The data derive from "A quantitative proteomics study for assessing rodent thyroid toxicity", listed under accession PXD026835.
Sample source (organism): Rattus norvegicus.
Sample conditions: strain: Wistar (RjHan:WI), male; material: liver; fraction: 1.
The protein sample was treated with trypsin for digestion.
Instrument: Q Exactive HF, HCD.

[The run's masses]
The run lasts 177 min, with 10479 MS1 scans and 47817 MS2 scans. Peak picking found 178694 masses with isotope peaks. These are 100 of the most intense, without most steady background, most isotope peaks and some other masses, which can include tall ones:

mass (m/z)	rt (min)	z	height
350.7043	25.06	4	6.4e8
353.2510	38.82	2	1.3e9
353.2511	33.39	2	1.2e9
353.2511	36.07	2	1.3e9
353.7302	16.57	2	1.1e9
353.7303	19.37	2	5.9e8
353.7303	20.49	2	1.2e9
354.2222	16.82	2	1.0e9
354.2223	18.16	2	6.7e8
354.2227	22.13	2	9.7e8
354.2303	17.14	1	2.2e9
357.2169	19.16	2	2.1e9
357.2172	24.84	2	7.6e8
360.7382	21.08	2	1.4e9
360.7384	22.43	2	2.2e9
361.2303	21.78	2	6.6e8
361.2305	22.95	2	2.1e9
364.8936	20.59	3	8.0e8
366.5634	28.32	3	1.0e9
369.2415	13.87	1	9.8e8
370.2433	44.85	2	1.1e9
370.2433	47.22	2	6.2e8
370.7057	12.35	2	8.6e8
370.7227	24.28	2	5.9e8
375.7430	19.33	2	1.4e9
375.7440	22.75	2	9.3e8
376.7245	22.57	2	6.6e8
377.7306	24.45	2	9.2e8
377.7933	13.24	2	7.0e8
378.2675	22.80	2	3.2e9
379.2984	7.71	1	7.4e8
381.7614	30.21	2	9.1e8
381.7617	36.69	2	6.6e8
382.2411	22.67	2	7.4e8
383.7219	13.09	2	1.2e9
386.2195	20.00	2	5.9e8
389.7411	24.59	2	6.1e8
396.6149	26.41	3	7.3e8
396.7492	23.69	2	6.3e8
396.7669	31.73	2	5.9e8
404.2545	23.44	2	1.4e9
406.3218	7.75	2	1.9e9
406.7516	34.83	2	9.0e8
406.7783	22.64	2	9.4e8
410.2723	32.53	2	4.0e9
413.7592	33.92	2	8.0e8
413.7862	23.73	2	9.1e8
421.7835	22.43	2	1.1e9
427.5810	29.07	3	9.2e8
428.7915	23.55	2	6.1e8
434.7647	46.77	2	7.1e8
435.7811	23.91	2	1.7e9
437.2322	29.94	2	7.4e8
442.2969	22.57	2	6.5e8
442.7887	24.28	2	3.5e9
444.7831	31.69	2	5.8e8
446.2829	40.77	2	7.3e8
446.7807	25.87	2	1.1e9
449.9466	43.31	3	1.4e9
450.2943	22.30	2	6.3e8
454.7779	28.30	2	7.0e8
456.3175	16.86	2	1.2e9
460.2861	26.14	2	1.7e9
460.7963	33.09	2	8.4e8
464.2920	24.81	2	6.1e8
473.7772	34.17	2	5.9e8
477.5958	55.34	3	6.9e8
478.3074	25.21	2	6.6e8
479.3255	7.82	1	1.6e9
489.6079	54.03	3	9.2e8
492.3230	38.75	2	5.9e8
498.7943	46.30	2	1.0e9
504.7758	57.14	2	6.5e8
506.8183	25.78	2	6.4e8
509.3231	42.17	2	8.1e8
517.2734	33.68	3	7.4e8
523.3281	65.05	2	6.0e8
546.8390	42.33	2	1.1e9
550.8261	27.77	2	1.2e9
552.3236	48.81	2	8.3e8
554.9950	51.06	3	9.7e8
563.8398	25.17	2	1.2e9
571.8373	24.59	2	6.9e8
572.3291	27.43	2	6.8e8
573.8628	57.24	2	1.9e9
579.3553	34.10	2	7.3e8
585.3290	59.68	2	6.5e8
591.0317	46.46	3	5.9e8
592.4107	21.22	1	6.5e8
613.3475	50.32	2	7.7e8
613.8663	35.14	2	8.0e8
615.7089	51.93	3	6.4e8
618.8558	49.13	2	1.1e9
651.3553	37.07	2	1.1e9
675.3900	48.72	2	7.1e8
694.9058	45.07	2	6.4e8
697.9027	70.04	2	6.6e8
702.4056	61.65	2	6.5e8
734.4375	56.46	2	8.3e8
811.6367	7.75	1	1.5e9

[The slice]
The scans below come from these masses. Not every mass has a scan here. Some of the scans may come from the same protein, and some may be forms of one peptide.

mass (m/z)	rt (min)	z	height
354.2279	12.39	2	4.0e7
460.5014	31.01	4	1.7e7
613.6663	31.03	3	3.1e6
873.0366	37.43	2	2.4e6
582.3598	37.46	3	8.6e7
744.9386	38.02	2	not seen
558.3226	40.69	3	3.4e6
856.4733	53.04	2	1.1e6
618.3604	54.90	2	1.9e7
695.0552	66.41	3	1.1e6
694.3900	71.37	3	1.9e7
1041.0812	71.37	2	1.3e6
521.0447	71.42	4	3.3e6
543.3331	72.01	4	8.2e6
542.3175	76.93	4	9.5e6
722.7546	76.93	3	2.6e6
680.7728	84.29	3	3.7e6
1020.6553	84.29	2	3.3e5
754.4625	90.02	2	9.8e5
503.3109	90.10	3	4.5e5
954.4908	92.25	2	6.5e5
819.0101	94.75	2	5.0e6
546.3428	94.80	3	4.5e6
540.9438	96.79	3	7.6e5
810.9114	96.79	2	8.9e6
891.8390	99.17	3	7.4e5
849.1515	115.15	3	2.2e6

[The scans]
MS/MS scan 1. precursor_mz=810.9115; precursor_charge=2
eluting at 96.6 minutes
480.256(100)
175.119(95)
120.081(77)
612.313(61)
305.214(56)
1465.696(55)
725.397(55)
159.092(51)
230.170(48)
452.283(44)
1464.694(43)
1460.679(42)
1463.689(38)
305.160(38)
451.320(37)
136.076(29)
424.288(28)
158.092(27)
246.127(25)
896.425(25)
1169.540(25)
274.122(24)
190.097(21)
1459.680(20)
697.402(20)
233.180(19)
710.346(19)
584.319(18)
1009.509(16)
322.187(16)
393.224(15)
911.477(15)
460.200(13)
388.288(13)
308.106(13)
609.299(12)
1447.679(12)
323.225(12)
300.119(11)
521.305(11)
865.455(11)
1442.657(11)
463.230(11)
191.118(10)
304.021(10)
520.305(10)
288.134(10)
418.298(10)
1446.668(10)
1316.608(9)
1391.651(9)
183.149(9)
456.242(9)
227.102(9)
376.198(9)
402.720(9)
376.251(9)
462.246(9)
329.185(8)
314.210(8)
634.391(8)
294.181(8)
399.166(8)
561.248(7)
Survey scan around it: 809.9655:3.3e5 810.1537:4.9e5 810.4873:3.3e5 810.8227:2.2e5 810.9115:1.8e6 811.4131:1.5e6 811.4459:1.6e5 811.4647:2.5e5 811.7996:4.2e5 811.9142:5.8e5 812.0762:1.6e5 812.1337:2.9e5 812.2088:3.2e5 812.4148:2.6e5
First choice: [TMTpro]-FC[Carbamidomethyl]IWTESAFR (very high)
Annotated peaks: y1 (175.12), y2 (322.19), y3 (393.22), y4 (480.26), y5 (609.30), y6 (710.35), y7 (896.43), y8 (1009.51), y9 (1169.54), b1 (452.28), b2 (612.31), b3 (725.40), b4 (911.48), y1-NH3 (158.09), y2-NH3 (305.16), y3-NH3 (376.20), y4-H2O (462.25), y4-NH3 (463.23), a1 (424.29), a2 (584.32), a3 (697.40), int(C[Carbamidomethyl]I-CO) (246.13), int(C[Carbamidomethyl]I) (274.12), int(WT) (288.13), int(C[Carbamidomethyl]IW) (460.20), int(C[Carbamidomethyl]IWT) (561.25), F immonium (120.08), W immonium (159.09), cleaved tag (305.21)

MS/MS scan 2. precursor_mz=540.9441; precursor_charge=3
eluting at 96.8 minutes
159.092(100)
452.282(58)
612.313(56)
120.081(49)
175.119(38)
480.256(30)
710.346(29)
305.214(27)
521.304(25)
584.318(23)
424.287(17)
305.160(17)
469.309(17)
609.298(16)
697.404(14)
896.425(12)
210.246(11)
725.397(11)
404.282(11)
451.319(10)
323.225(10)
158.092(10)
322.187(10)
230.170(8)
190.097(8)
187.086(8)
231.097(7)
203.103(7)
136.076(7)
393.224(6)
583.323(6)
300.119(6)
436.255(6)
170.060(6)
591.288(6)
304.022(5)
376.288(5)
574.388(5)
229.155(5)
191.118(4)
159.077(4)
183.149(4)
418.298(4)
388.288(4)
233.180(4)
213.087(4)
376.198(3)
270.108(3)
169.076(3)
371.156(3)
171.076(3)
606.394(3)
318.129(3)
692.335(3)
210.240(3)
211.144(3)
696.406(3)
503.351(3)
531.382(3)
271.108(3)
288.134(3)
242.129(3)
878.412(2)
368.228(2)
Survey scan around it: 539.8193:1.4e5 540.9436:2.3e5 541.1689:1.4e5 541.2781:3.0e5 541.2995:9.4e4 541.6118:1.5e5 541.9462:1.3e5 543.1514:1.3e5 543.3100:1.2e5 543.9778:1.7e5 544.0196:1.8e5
The same neutral mass as scan 1, in a different charge state and at about the same time. The peaks in common include that scan's b3, y1, y2, y3, y4, y5, y6 and y7.
First choice: [TMTpro]-FC[Carbamidomethyl]IWTESAFR (very high)
Annotated peaks: y1 (175.12), y2 (322.19), y3 (393.22), y4 (480.26), y5 (609.30), y6 (710.35), y7 (896.43), b1 (452.28), b2 (612.31), b3 (725.40), y1-NH3 (158.09), y2-NH3 (305.16), y3-NH3 (376.20), y5-H2O (591.29), y6-H2O (692.34), y7-H2O (878.41), a1 (424.29), a2 (584.32), a3 (697.40), int(SA) (159.08), int(TE-CO) (203.10), int(TE-H2O) (213.09), int(TE) (231.10), int(WT) (288.13), int(TES-H2O) (300.12), int(TES) (318.13), F immonium (120.08), W immonium (159.09), cleaved tag (305.21)

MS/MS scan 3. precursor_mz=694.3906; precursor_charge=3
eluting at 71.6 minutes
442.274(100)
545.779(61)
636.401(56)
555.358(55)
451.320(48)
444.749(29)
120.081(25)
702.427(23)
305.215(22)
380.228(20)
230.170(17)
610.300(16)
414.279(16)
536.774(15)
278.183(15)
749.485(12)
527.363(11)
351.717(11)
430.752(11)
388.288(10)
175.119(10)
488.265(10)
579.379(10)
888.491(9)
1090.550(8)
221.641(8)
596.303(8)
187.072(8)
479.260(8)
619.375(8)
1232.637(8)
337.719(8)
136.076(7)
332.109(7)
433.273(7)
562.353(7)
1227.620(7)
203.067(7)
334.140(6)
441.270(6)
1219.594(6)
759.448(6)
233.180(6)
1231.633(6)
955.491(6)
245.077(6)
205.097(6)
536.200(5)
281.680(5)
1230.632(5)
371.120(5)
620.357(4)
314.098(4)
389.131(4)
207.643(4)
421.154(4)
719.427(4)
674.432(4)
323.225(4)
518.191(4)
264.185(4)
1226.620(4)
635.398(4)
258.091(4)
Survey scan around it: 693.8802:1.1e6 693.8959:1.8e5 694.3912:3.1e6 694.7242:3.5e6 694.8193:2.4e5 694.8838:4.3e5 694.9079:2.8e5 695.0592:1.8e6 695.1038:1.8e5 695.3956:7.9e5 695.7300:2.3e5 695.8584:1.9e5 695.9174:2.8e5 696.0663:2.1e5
First choice: [TMTpro]-HIFGESDELIGQK[TMTpro] (very high)
Annotated peaks: y1 (451.32), y2 (579.38), y3 (636.40), y4 (749.49), b1 (442.27), b1^2 (221.64), b2 (555.36), b2^2 (278.18), b3 (702.43), b3^2 (351.72), b4 (759.45), b4^2 (380.23), b5 (888.49), b5^2 (444.75), b6^2 (488.27), b7 (1090.55), b7^2 (545.78), b8 (1219.59), b8^2 (610.30), y2-NH3 (562.35), y2-NH3^2 (281.68), y3-NH3 (619.38), b6-H2O^2 (479.26), b7-H2O^2 (536.77), a1 (414.28), a2 (527.36), a3 (674.43), int(GE) (187.07), int(SD) (203.07), int(FG) (205.10), int(DE) (245.08), int(ESD-H2O) (314.10), int(ESD) (332.11), int(FGE) (334.14), int(GESD) (389.13), F immonium (120.08), cleaved tag (305.22)

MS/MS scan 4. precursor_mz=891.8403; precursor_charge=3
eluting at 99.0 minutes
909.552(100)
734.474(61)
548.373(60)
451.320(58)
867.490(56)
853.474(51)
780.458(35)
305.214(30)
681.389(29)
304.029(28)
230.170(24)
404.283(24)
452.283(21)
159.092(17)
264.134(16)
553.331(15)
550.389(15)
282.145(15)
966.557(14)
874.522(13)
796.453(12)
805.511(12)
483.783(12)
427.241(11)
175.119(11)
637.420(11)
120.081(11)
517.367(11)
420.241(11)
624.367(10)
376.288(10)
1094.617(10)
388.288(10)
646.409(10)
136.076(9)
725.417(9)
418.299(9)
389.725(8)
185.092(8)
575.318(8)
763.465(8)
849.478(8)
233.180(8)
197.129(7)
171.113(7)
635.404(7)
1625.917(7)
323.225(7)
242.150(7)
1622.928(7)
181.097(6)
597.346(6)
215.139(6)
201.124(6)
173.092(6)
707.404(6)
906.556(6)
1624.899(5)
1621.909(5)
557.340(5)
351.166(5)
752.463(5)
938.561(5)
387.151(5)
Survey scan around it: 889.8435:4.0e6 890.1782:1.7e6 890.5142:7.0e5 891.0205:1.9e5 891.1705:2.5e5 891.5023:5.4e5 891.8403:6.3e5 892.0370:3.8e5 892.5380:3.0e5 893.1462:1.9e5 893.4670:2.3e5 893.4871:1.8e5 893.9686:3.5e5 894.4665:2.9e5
First choice: [TMTpro]-FTQVSPTTLTAQWTAPSVK[TMTpro] picked at isotope +2 (very high)
Annotated peaks: y1 (451.32), y2 (550.39), y3 (637.42), y4 (734.47), y5 (805.51), y6 (906.56), b1 (452.28), b2 (553.33), b3 (681.39), b4 (780.46), b5 (867.49), b5-H2O (849.48), a4 (752.46), F immonium (120.08), W immonium (159.09), cleaved tag (305.21)

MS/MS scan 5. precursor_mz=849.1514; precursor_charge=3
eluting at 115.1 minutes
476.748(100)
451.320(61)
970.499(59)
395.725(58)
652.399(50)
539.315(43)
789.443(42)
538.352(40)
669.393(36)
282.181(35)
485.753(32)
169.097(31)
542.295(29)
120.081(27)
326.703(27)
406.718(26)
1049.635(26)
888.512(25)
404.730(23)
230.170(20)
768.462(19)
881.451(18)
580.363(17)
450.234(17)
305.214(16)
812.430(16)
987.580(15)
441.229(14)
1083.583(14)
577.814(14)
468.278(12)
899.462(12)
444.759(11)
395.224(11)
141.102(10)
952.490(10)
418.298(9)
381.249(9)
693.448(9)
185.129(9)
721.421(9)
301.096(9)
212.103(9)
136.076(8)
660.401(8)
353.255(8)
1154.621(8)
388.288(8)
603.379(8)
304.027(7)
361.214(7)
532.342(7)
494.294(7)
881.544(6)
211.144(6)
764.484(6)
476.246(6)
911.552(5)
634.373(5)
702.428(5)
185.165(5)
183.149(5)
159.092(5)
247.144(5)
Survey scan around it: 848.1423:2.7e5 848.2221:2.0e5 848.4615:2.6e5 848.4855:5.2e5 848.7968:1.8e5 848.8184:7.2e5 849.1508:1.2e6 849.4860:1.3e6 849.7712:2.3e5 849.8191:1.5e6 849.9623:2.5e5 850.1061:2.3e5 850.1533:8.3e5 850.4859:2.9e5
First choice: [TMTpro]-YAIC[Carbamidomethyl]SALAASALPALVMSK[TMTpro] (very high)
Annotated peaks: y1 (451.32), y2 (538.35), y3 (669.39), y4 (768.46), y5 (881.54), y7 (1049.64), b1 (468.28), b2 (539.32), b3 (652.40), b4 (812.43), b5 (899.46), b6 (970.50), b7 (1083.58), b8 (1154.62), b5-H2O (881.45), b6-H2O (952.49), int(ALP) (282.18), int(PALV) (381.25), Y immonium (136.08), cleaved tag (305.21)

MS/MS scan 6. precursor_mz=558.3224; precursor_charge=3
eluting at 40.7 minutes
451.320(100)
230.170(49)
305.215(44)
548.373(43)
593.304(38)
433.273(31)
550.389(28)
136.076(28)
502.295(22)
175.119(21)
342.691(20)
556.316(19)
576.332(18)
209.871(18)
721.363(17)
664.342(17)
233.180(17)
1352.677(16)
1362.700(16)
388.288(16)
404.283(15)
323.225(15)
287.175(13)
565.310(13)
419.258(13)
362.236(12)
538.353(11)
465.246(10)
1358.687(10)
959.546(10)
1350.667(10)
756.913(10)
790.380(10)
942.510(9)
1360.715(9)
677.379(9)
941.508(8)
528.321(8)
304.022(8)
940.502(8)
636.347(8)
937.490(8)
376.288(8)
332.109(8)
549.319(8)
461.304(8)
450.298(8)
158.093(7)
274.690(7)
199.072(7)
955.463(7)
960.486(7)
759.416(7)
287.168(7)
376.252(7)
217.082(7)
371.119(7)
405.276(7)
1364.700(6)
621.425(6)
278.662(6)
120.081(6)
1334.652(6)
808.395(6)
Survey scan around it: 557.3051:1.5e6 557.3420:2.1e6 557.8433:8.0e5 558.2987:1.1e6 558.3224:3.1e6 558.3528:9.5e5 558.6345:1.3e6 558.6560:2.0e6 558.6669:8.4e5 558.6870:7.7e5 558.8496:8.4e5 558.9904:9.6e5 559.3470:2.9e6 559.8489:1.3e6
First choice: [TMTpro]-VGDTYERPK[TMTpro] (very high)
Annotated peaks: y1 (451.32), y2 (548.37), y2^2 (274.69), y6^2 (549.32), b1 (404.28), b2 (461.30), b3 (576.33), b4 (677.38), a1 (376.29), Y immonium (136.08), cleaved tag (305.22)

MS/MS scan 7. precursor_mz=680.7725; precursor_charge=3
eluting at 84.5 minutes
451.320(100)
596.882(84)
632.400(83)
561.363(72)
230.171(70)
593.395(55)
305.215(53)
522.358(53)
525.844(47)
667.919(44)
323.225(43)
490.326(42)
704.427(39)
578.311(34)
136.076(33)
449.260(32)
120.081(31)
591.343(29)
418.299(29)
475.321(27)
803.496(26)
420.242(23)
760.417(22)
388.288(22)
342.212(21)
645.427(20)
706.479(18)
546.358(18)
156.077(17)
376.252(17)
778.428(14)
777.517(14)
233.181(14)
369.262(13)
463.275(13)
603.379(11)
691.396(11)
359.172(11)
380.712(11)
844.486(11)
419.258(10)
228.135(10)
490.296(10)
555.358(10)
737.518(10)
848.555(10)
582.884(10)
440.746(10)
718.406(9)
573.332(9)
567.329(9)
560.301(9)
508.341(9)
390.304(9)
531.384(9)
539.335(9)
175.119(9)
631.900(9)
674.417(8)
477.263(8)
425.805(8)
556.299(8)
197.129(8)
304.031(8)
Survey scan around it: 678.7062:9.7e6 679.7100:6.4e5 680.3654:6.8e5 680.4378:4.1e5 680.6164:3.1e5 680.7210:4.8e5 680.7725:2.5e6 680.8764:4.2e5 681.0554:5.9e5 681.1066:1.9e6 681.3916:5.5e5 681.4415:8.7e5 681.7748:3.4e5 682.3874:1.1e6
First choice: [TMTpro]-K[TMTpro]LEAAAAALAAK[TMTpro] (very high)
Annotated peaks: y1 (451.32), y2 (522.36), y3 (593.40), y4 (706.48), y5 (777.52), y6 (848.56), b1 (737.52), b1^2 (369.26), b2^2 (425.81), b3^2 (490.33), b4^2 (525.84), b5^2 (561.36), b6^2 (596.88), b7^2 (632.40), b8^2 (667.92), cleaved tag (305.22)

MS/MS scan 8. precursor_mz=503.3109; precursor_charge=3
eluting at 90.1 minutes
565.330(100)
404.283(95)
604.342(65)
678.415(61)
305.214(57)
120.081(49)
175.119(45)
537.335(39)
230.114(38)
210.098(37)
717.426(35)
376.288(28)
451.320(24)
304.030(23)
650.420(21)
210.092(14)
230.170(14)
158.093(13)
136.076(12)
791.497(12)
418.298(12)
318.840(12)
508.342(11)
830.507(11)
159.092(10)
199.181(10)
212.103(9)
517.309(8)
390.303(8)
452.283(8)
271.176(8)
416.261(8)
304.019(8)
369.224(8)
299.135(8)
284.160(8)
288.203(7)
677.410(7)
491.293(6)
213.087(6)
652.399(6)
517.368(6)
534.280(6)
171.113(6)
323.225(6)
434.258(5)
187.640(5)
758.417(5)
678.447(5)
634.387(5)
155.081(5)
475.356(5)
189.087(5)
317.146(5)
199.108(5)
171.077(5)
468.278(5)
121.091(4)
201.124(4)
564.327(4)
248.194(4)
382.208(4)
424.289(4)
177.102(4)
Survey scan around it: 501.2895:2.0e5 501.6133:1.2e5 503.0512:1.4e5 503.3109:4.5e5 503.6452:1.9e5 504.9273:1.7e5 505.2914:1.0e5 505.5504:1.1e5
First choice: [TMTpro]-PYLLISTQIR (very high)
Annotated peaks: y1 (175.12), y2 (288.20), y3 (416.26), y4 (517.31), y5 (604.34), y6 (717.43), y7 (830.51), b2 (565.33), b3 (678.42), b4 (791.50), y1-NH3 (158.09), y2-NH3 (271.18), a2 (537.34), a3 (650.42), int(ST-H2O) (171.08), int(ST) (189.09), int(IS) (201.12), int(TQ-H2O) (212.10), int(TQ) (230.11), int(STQ-H2O) (299.14), int(STQ) (317.15), Y immonium (136.08), cleaved tag (305.21)

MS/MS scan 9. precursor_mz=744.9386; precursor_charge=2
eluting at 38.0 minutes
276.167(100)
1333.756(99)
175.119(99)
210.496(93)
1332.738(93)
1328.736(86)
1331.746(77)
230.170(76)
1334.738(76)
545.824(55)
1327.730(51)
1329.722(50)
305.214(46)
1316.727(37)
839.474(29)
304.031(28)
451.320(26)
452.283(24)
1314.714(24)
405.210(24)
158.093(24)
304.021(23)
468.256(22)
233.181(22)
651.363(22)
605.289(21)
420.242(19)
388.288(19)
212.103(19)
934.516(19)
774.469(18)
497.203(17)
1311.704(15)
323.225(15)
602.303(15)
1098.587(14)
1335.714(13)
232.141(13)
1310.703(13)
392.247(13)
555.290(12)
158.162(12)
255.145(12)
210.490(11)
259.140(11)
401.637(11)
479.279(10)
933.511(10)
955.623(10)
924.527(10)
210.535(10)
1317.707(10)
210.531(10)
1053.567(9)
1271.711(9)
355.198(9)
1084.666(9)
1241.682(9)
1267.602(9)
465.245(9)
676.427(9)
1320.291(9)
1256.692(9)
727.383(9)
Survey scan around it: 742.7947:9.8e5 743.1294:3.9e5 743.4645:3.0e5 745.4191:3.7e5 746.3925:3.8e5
First choice: [TMTpro]-FK[TMTpro]AEETR (very high)
Annotated peaks: y1 (175.12), y2 (276.17), y3 (405.21), y5 (605.29), b1 (452.28), b3 (955.62), b4 (1084.67), y1-NH3 (158.09), y2-NH3 (259.14), cleaved tag (305.21)

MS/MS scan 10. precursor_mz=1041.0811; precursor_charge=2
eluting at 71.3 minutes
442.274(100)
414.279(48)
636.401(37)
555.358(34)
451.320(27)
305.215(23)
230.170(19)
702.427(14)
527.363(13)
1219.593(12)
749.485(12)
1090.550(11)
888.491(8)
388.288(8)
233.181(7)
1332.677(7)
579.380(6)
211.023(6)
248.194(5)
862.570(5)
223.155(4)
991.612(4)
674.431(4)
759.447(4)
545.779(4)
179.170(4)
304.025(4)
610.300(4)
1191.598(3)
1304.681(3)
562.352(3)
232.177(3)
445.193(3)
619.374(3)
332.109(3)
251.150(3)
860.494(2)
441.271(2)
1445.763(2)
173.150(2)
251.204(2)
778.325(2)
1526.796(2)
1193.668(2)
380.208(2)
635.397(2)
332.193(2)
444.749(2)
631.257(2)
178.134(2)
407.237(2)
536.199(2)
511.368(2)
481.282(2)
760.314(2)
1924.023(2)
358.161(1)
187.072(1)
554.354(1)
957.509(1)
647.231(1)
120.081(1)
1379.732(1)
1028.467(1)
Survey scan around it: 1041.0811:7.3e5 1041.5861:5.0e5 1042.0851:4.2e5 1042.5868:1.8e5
Same neutral mass as scan 3, in a different charge state and at about the same time. The peaks in common include scan 3's b7, b7^2, b8, b8^2, y1, y2, y3 and y4.
First choice: [TMTpro]-HIFGESDELIGQK[TMTpro] (very high)
Annotated peaks: y1 (451.32), y2 (579.38), y3 (636.40), y4 (749.49), y5 (862.57), y6 (991.61), y8 (1193.67), y10 (1379.73), y11 (1526.80), b1 (442.27), b2 (555.36), b3 (702.43), b4 (759.45), b5 (888.49), b7 (1090.55), b7^2 (545.78), b8 (1219.59), b8^2 (610.30), b9 (1332.68), b10 (1445.76), y2-NH3 (562.35), y3-NH3 (619.37), b6-H2O (957.51), a1 (414.28), a2 (527.36), a3 (674.43), a5 (860.49), a8 (1191.60), a9 (1304.68), int(GE) (187.07), int(ESD) (332.11), int(DEL) (358.16), int(SDEL) (445.19), F immonium (120.08), cleaved tag (305.22)

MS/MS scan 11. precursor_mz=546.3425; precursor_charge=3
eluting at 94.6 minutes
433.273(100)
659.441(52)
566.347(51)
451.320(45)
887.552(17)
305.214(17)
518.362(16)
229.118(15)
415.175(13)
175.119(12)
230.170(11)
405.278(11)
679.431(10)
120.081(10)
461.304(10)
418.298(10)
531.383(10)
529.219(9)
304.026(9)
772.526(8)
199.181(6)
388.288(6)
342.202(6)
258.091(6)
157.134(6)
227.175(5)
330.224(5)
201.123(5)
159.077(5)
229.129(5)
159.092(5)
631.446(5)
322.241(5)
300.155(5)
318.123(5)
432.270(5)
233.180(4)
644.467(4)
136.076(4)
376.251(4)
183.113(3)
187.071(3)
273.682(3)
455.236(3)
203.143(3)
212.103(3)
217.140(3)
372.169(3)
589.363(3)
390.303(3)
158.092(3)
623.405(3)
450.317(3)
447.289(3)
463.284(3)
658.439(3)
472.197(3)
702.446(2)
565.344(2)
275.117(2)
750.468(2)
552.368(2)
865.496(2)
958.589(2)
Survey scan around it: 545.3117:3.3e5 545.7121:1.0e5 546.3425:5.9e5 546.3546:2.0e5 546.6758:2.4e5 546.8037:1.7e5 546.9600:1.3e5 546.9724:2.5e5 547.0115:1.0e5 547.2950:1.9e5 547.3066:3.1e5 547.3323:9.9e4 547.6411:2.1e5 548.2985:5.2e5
First choice: [TMTpro]-QLLADLIDK[TMTpro] (high)
Annotated peaks: y1 (451.32), y2 (566.35), y3 (679.43), b1 (433.27), b3 (659.44), b6 (958.59), a1 (405.28), a2 (518.36), a3 (631.45), int(AD-CO) (159.08), int(AD) (187.07), int(LL-CO) (199.18), int(DL-CO) (201.12), int(LL) (227.18), int(DL) (229.12), int(LAD) (300.16), int(DLI) (342.20), cleaved tag (305.21)

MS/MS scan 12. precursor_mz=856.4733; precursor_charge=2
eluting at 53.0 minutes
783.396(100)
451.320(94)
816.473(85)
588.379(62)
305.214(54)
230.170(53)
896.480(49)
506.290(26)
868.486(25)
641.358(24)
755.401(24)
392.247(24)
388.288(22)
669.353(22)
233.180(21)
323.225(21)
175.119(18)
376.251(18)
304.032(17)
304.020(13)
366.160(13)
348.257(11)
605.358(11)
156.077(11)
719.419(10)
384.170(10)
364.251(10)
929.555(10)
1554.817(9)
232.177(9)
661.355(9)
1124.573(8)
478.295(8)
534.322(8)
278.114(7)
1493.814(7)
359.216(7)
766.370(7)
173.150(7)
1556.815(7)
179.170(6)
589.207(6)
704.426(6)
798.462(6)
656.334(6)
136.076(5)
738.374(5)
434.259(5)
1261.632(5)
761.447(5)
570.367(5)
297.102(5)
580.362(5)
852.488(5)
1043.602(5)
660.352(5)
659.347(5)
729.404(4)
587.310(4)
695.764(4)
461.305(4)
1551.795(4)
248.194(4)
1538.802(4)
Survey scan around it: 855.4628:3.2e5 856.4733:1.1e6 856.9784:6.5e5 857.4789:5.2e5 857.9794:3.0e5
First choice: [TMTpro]-SNYNLPMHK[TMTpro] (very high)
Annotated peaks: y1 (451.32), y2 (588.38), y3 (719.42), y4 (816.47), y5 (929.56), y6 (1043.60), b1 (392.25), b2 (506.29), b3 (669.35), b4 (783.40), b5 (896.48), b7 (1124.57), b8 (1261.63), y2-H2O (570.37), y4-H2O (798.46), b4-NH3 (766.37), a1 (364.25), a2 (478.30), a3 (641.36), a4 (755.40), a5 (868.49), int(NY) (278.11), int(PMH) (366.16), Y immonium (136.08), cleaved tag (305.21)

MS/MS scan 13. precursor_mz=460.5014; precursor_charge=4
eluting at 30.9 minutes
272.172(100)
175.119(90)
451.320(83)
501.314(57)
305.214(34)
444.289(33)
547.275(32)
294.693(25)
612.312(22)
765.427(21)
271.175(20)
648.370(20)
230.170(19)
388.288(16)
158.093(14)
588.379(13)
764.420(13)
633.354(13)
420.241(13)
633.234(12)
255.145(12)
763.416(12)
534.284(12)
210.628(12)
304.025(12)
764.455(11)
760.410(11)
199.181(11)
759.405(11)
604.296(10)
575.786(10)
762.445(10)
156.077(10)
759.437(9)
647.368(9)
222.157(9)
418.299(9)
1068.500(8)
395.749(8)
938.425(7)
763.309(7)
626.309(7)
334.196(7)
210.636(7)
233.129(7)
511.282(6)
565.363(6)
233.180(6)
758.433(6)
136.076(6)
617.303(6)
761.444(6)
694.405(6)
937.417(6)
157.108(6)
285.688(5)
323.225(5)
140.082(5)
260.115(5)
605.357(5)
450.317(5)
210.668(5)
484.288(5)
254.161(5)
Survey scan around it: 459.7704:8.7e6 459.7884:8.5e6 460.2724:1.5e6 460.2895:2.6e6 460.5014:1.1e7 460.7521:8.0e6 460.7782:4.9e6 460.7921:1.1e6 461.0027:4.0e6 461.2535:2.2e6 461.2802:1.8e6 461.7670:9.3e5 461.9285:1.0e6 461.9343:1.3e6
First choice: [TMTpro]-RPPYC[Carbamidomethyl]DGTHK[TMTpro] (high)
Annotated peaks: y1 (451.32), y2 (588.38), y2^2 (294.69), b6^2 (547.28), b7^2 (575.79), b8^2 (626.31), b2-NH3^2 (271.18), b8-H2O^2 (617.30), int(PPYC[Carbamidomethyl]D) (633.23), Y immonium (136.08), cleaved tag (305.21)

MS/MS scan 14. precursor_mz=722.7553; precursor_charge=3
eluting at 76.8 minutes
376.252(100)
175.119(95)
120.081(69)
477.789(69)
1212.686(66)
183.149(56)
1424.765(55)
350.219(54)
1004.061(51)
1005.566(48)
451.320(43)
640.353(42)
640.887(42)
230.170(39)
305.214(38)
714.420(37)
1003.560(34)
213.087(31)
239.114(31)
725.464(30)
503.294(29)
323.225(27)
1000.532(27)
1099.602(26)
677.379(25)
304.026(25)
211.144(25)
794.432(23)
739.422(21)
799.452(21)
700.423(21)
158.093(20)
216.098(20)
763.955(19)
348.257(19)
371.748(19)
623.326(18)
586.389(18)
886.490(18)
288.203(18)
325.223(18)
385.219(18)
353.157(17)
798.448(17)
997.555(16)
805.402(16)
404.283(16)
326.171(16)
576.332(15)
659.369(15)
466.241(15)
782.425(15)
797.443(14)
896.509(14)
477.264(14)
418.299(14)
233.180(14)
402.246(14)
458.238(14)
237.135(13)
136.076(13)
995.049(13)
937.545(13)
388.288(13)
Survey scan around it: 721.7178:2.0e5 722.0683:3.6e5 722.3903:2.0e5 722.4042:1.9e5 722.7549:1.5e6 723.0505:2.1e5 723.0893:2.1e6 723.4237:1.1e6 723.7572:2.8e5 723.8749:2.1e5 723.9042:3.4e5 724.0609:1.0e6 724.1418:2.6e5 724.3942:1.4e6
First choice: [TMTpro]-APIRPDIVNFVHTNLR (very high)
Annotated peaks: y1 (175.12), y2 (288.20), y3 (402.25), y4 (503.29), y5 (640.35), y6 (739.42), y7 (886.49), y8 (1000.53), y9 (1099.60), y10 (1212.69), y12 (1424.77), b1 (376.25), b3 (586.39), b4^2 (371.75), b6^2 (477.79), b9^2 (640.89), b10^2 (714.42), b11^2 (763.96), y1-NH3 (158.09), y3-NH3 (385.22), y5-NH3 (623.33), y13-NH3^2 (782.43), b4-NH3 (725.46), b6-NH3 (937.55), a1 (348.26), int(PI-CO) (183.15), int(PI) (211.14), int(PD) (213.09), int(TN) (216.10), int(VH) (237.14), int(HT) (239.11), int(PDI) (326.17), int(HTN) (353.16), int(HTNL) (466.24), F immonium (120.08), cleaved tag (305.21)

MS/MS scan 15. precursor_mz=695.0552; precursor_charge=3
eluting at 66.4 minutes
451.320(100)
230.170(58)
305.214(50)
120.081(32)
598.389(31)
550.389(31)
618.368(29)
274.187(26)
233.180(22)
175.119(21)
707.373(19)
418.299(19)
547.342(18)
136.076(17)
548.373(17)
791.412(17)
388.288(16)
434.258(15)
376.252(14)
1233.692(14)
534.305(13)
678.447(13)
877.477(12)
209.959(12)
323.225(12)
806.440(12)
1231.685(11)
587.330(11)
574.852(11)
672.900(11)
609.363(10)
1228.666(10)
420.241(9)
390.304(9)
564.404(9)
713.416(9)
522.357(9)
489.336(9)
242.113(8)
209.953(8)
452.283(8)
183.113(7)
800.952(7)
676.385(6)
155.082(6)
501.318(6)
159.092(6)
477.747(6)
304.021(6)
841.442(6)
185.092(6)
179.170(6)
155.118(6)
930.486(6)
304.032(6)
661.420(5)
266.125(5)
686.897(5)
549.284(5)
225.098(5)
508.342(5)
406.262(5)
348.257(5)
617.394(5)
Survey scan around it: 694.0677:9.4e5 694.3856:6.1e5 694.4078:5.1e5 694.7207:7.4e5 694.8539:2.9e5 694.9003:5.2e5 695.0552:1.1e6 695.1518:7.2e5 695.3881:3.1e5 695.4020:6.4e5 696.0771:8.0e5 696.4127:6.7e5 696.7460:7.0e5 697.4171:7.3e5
First choice: unknown

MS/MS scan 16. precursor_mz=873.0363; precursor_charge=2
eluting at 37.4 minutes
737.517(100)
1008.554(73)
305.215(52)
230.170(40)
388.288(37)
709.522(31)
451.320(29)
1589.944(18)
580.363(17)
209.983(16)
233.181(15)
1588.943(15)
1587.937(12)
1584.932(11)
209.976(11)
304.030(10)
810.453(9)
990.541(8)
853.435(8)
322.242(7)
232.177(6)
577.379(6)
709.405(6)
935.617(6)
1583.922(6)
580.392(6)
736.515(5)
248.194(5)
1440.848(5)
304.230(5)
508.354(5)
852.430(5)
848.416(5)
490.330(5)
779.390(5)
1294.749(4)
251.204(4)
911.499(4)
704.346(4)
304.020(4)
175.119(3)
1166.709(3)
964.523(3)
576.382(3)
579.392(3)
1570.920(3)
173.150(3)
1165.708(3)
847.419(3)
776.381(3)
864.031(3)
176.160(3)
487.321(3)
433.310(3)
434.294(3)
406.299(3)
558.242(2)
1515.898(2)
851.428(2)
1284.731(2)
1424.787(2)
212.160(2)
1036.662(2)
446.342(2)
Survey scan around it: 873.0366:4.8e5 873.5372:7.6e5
First choice: [TMTpro]-K[TMTpro]PTTEEK[TMTpro] (very high)
Annotated peaks: y1 (451.32), y2 (580.36), y3 (709.41), y4 (810.45), y5 (911.50), y6 (1008.55), b1 (737.52), b3 (935.62), b4 (1036.66), b5 (1165.71), b6 (1294.75), y1-H2O (433.31), y1-NH3 (434.29), y6-H2O (990.54), a1 (709.52), prec-H2O^2 (864.03), int(PTTEE) (558.24), cleaved tag (305.22), b5 isotope (1166.71)

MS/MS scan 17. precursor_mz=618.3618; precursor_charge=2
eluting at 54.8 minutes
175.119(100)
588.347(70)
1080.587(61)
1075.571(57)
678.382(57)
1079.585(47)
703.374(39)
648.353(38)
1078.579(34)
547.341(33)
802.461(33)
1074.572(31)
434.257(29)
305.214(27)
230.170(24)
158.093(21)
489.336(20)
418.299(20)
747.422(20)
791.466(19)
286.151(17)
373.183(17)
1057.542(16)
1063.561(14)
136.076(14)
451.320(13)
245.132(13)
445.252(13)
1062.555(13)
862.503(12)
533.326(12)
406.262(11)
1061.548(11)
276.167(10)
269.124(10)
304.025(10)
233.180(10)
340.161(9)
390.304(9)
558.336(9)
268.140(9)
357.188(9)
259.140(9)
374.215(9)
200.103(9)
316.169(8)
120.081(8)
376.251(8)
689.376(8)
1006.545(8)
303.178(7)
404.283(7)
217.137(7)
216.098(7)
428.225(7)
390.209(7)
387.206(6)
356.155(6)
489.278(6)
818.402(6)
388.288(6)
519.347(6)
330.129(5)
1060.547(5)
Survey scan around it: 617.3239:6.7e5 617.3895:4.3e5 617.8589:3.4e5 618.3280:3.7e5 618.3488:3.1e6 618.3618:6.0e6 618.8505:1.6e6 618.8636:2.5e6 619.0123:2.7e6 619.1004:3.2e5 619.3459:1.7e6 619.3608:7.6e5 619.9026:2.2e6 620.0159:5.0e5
First choice: [TMTpro]-EIMIAAQR (very high)
Annotated peaks: y1 (175.12), y2 (303.18), y3 (374.22), y4 (445.25), y5 (558.34), y6 (689.38), y7 (802.46), b1 (434.26), b2 (547.34), b3 (678.38), b4 (791.47), b5 (862.50), y1-NH3 (158.09), y2-NH3 (286.15), y3-NH3 (357.19), y4-NH3 (428.23), a1 (406.26), a2 (519.35), int(MIA) (316.17), int(MIAA) (387.21), cleaved tag (305.21)

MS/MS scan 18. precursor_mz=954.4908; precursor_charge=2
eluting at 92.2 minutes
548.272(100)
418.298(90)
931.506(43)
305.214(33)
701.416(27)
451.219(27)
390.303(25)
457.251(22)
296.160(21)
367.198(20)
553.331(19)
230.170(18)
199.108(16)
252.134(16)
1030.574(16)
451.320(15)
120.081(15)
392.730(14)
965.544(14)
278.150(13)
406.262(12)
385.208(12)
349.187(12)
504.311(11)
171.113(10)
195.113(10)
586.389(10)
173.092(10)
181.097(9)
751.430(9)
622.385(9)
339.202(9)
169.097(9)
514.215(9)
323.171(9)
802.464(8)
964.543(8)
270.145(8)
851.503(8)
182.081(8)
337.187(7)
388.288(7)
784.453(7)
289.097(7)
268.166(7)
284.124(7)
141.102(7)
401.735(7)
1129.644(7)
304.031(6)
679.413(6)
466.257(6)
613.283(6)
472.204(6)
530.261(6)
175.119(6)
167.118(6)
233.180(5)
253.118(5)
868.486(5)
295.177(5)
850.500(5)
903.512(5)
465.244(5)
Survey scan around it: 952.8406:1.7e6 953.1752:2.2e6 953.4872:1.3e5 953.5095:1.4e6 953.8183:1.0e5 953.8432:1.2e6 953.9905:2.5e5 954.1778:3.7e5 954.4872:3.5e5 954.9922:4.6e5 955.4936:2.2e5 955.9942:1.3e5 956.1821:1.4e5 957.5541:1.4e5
First choice: [TMTpro]-LPADTEVVC[Carbamidomethyl]APPTAY (very high)
Annotated peaks: y1 (182.08), y2 (253.12), y4 (451.22), y5 (548.27), b1 (418.30), b3 (586.39), b4 (701.42), b5 (802.46), b6 (931.51), b7 (1030.57), b8 (1129.64), y5-H2O (530.26), b5-H2O (784.45), a1 (390.30), a6 (903.51), int(PA-CO) (141.10), int(PP-CO) (167.12), int(PA) (169.10), int(PT-CO) (171.11), int(TA) (173.09), int(PT-H2O) (181.10), int(PP) (195.11), int(PT) (199.11), int(PTA-H2O) (252.13), int(PTA) (270.15), int(PPT-H2O) (278.15), int(PAD) (284.12), int(PPT) (296.16), int(APPT) (367.20), int(PADTE) (514.22), int(PADTEV) (613.28), cleaved tag (305.21)

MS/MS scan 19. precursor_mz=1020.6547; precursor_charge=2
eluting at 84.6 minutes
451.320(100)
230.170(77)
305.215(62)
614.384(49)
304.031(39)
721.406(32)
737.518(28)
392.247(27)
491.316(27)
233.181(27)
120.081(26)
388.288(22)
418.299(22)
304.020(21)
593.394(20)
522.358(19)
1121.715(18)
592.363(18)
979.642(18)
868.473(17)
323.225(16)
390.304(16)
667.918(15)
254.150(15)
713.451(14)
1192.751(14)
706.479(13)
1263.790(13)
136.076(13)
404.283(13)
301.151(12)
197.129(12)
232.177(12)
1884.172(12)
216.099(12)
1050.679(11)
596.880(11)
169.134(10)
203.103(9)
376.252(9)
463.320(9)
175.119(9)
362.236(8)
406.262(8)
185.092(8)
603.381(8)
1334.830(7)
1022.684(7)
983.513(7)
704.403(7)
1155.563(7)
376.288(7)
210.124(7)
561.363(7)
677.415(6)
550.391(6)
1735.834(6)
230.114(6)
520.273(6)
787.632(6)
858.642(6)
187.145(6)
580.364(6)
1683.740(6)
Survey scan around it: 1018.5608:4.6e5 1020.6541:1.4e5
The same neutral mass as scan 7, in a different charge state and at about the same time. Shared peaks include that scan's b1, b6^2, b8^2, y1, y2, y3 and y4.
First choice: [TMTpro]-K[TMTpro]LEAAAAALAAK[TMTpro] (very high)
Annotated peaks: y1 (451.32), y2 (522.36), y3 (593.39), y4 (706.48), b1 (737.52), b3 (979.64), b4 (1050.68), b5 (1121.72), b6 (1192.75), b6^2 (596.88), b7 (1263.79), b8 (1334.83), b8^2 (667.92), a4 (1022.68), cleaved tag (305.22)

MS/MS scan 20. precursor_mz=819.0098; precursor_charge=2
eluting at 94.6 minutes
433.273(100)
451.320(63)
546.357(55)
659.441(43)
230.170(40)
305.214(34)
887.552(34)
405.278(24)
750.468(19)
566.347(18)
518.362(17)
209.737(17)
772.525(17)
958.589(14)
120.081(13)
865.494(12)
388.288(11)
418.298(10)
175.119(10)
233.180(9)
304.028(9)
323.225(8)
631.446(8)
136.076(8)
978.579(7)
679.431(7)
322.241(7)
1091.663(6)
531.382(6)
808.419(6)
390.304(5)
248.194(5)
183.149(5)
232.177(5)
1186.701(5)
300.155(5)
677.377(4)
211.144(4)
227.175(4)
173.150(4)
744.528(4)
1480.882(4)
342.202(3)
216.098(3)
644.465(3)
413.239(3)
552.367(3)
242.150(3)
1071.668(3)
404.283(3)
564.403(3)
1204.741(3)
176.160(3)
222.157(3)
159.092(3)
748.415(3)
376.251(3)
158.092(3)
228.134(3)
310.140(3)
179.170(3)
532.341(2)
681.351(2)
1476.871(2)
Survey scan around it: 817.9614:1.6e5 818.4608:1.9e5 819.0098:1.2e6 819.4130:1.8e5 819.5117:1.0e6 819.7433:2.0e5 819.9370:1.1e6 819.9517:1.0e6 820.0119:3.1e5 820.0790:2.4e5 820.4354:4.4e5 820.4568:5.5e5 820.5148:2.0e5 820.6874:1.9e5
Same neutral mass as scan 11, at another charge and at about the same time. The peaks in common include that scan's b1, b3, b6, y1, y2 and y3.
First choice: [TMTpro]-QLLADLIDK[TMTpro] (very high)
Annotated peaks: y1 (451.32), y2 (566.35), y3 (679.43), y6 (978.58), y7 (1091.66), y8 (1204.74), b1 (433.27), b2 (546.36), b3 (659.44), b6 (958.59), b7 (1071.67), b8 (1186.70), a1 (405.28), a2 (518.36), a3 (631.45), int(LL) (227.18), int(LAD) (300.16), int(DLI) (342.20), int(LLAD) (413.24), cleaved tag (305.21)

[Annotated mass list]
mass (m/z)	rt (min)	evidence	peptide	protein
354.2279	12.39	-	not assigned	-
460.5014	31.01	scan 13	[TMTpro]-RPPYC[Carbamidomethyl]DGTHK[TMTpro]	RCG33529, isoform CRA_c (A6HIL3)
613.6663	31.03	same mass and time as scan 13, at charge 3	[TMTpro]-RPPYC[Carbamidomethyl]DGTHK[TMTpro]	RCG33529, isoform CRA_c (A6HIL3)
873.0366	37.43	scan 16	[TMTpro]-K[TMTpro]PTTEEK[TMTpro]	Rpl4
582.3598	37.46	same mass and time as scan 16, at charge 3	[TMTpro]-K[TMTpro]PTTEEK[TMTpro]	Rpl4
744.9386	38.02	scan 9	[TMTpro]-FK[TMTpro]AEETR	RCG33529, isoform CRA_c (A6HIL3)
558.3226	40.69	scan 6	[TMTpro]-VGDTYERPK[TMTpro]	Fn1
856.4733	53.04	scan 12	[TMTpro]-SNYNLPMHK[TMTpro]	Rpl4
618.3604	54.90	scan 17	[TMTpro]-EIMIAAQR	Cox5b
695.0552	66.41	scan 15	not assigned	-
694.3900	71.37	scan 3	[TMTpro]-HIFGESDELIGQK[TMTpro]	Tpi1
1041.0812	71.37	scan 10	[TMTpro]-HIFGESDELIGQK[TMTpro]	Tpi1
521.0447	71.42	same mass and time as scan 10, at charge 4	[TMTpro]-HIFGESDELIGQK[TMTpro]	Tpi1
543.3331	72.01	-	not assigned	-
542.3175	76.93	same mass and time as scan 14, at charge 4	[TMTpro]-APIRPDIVNFVHTNLR	Rpl4
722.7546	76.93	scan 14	[TMTpro]-APIRPDIVNFVHTNLR	Rpl4
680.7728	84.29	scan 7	[TMTpro]-K[TMTpro]LEAAAAALAAK[TMTpro]	Rpl4
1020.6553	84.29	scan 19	[TMTpro]-K[TMTpro]LEAAAAALAAK[TMTpro]	Rpl4
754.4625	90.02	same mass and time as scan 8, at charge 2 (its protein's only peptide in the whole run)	[TMTpro]-PYLLISTQIR	Gchfr (rests on one peptide)
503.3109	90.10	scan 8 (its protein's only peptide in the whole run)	[TMTpro]-PYLLISTQIR	Gchfr (rests on one peptide)
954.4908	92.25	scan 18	[TMTpro]-LPADTEVVC[Carbamidomethyl]APPTAY	Tpi1
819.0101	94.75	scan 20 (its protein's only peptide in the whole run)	[TMTpro]-QLLADLIDK[TMTpro]	Plxna4 (rests on one peptide)
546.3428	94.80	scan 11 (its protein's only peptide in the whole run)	[TMTpro]-QLLADLIDK[TMTpro]	Plxna4 (rests on one peptide)
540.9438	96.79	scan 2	[TMTpro]-FC[Carbamidomethyl]IWTESAFR	Rpl4
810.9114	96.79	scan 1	[TMTpro]-FC[Carbamidomethyl]IWTESAFR	Rpl4
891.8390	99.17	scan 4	[TMTpro]-FTQVSPTTLTAQWTAPSVK[TMTpro] picked at isotope +2	Fn1
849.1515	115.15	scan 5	[TMTpro]-YAIC[Carbamidomethyl]SALAASALPALVMSK[TMTpro]	Rpl4

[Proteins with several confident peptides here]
- Scans 1, 2, 5, 7, 12, 14, 16 and 19: 6 peptides of Large ribosomal subunit protein uL4 (Rpl4, P50878). These scans cover residues 30-45, 122-140, 249-258, 275-283, 353-364 and 411-417 of its 421 residues.
- Scans 3, 10 and 18: 2 peptides of Triosephosphate isomerase (Tpi1, P48500). These scans cover residues 34-48 and 101-113 of its 249 residues.
- Scans 4 and 6: 2 peptides of Fibronectin (Fn1, P04937). These scans cover residues 109-117 and 1820-1838 of its 2477 residues.
- Scans 9 and 13: 2 peptides of RCG33529, isoform CRA_c (rCG_33529, A6HIL3). These scans cover residues 97-103 and 115-124 of its 137 residues.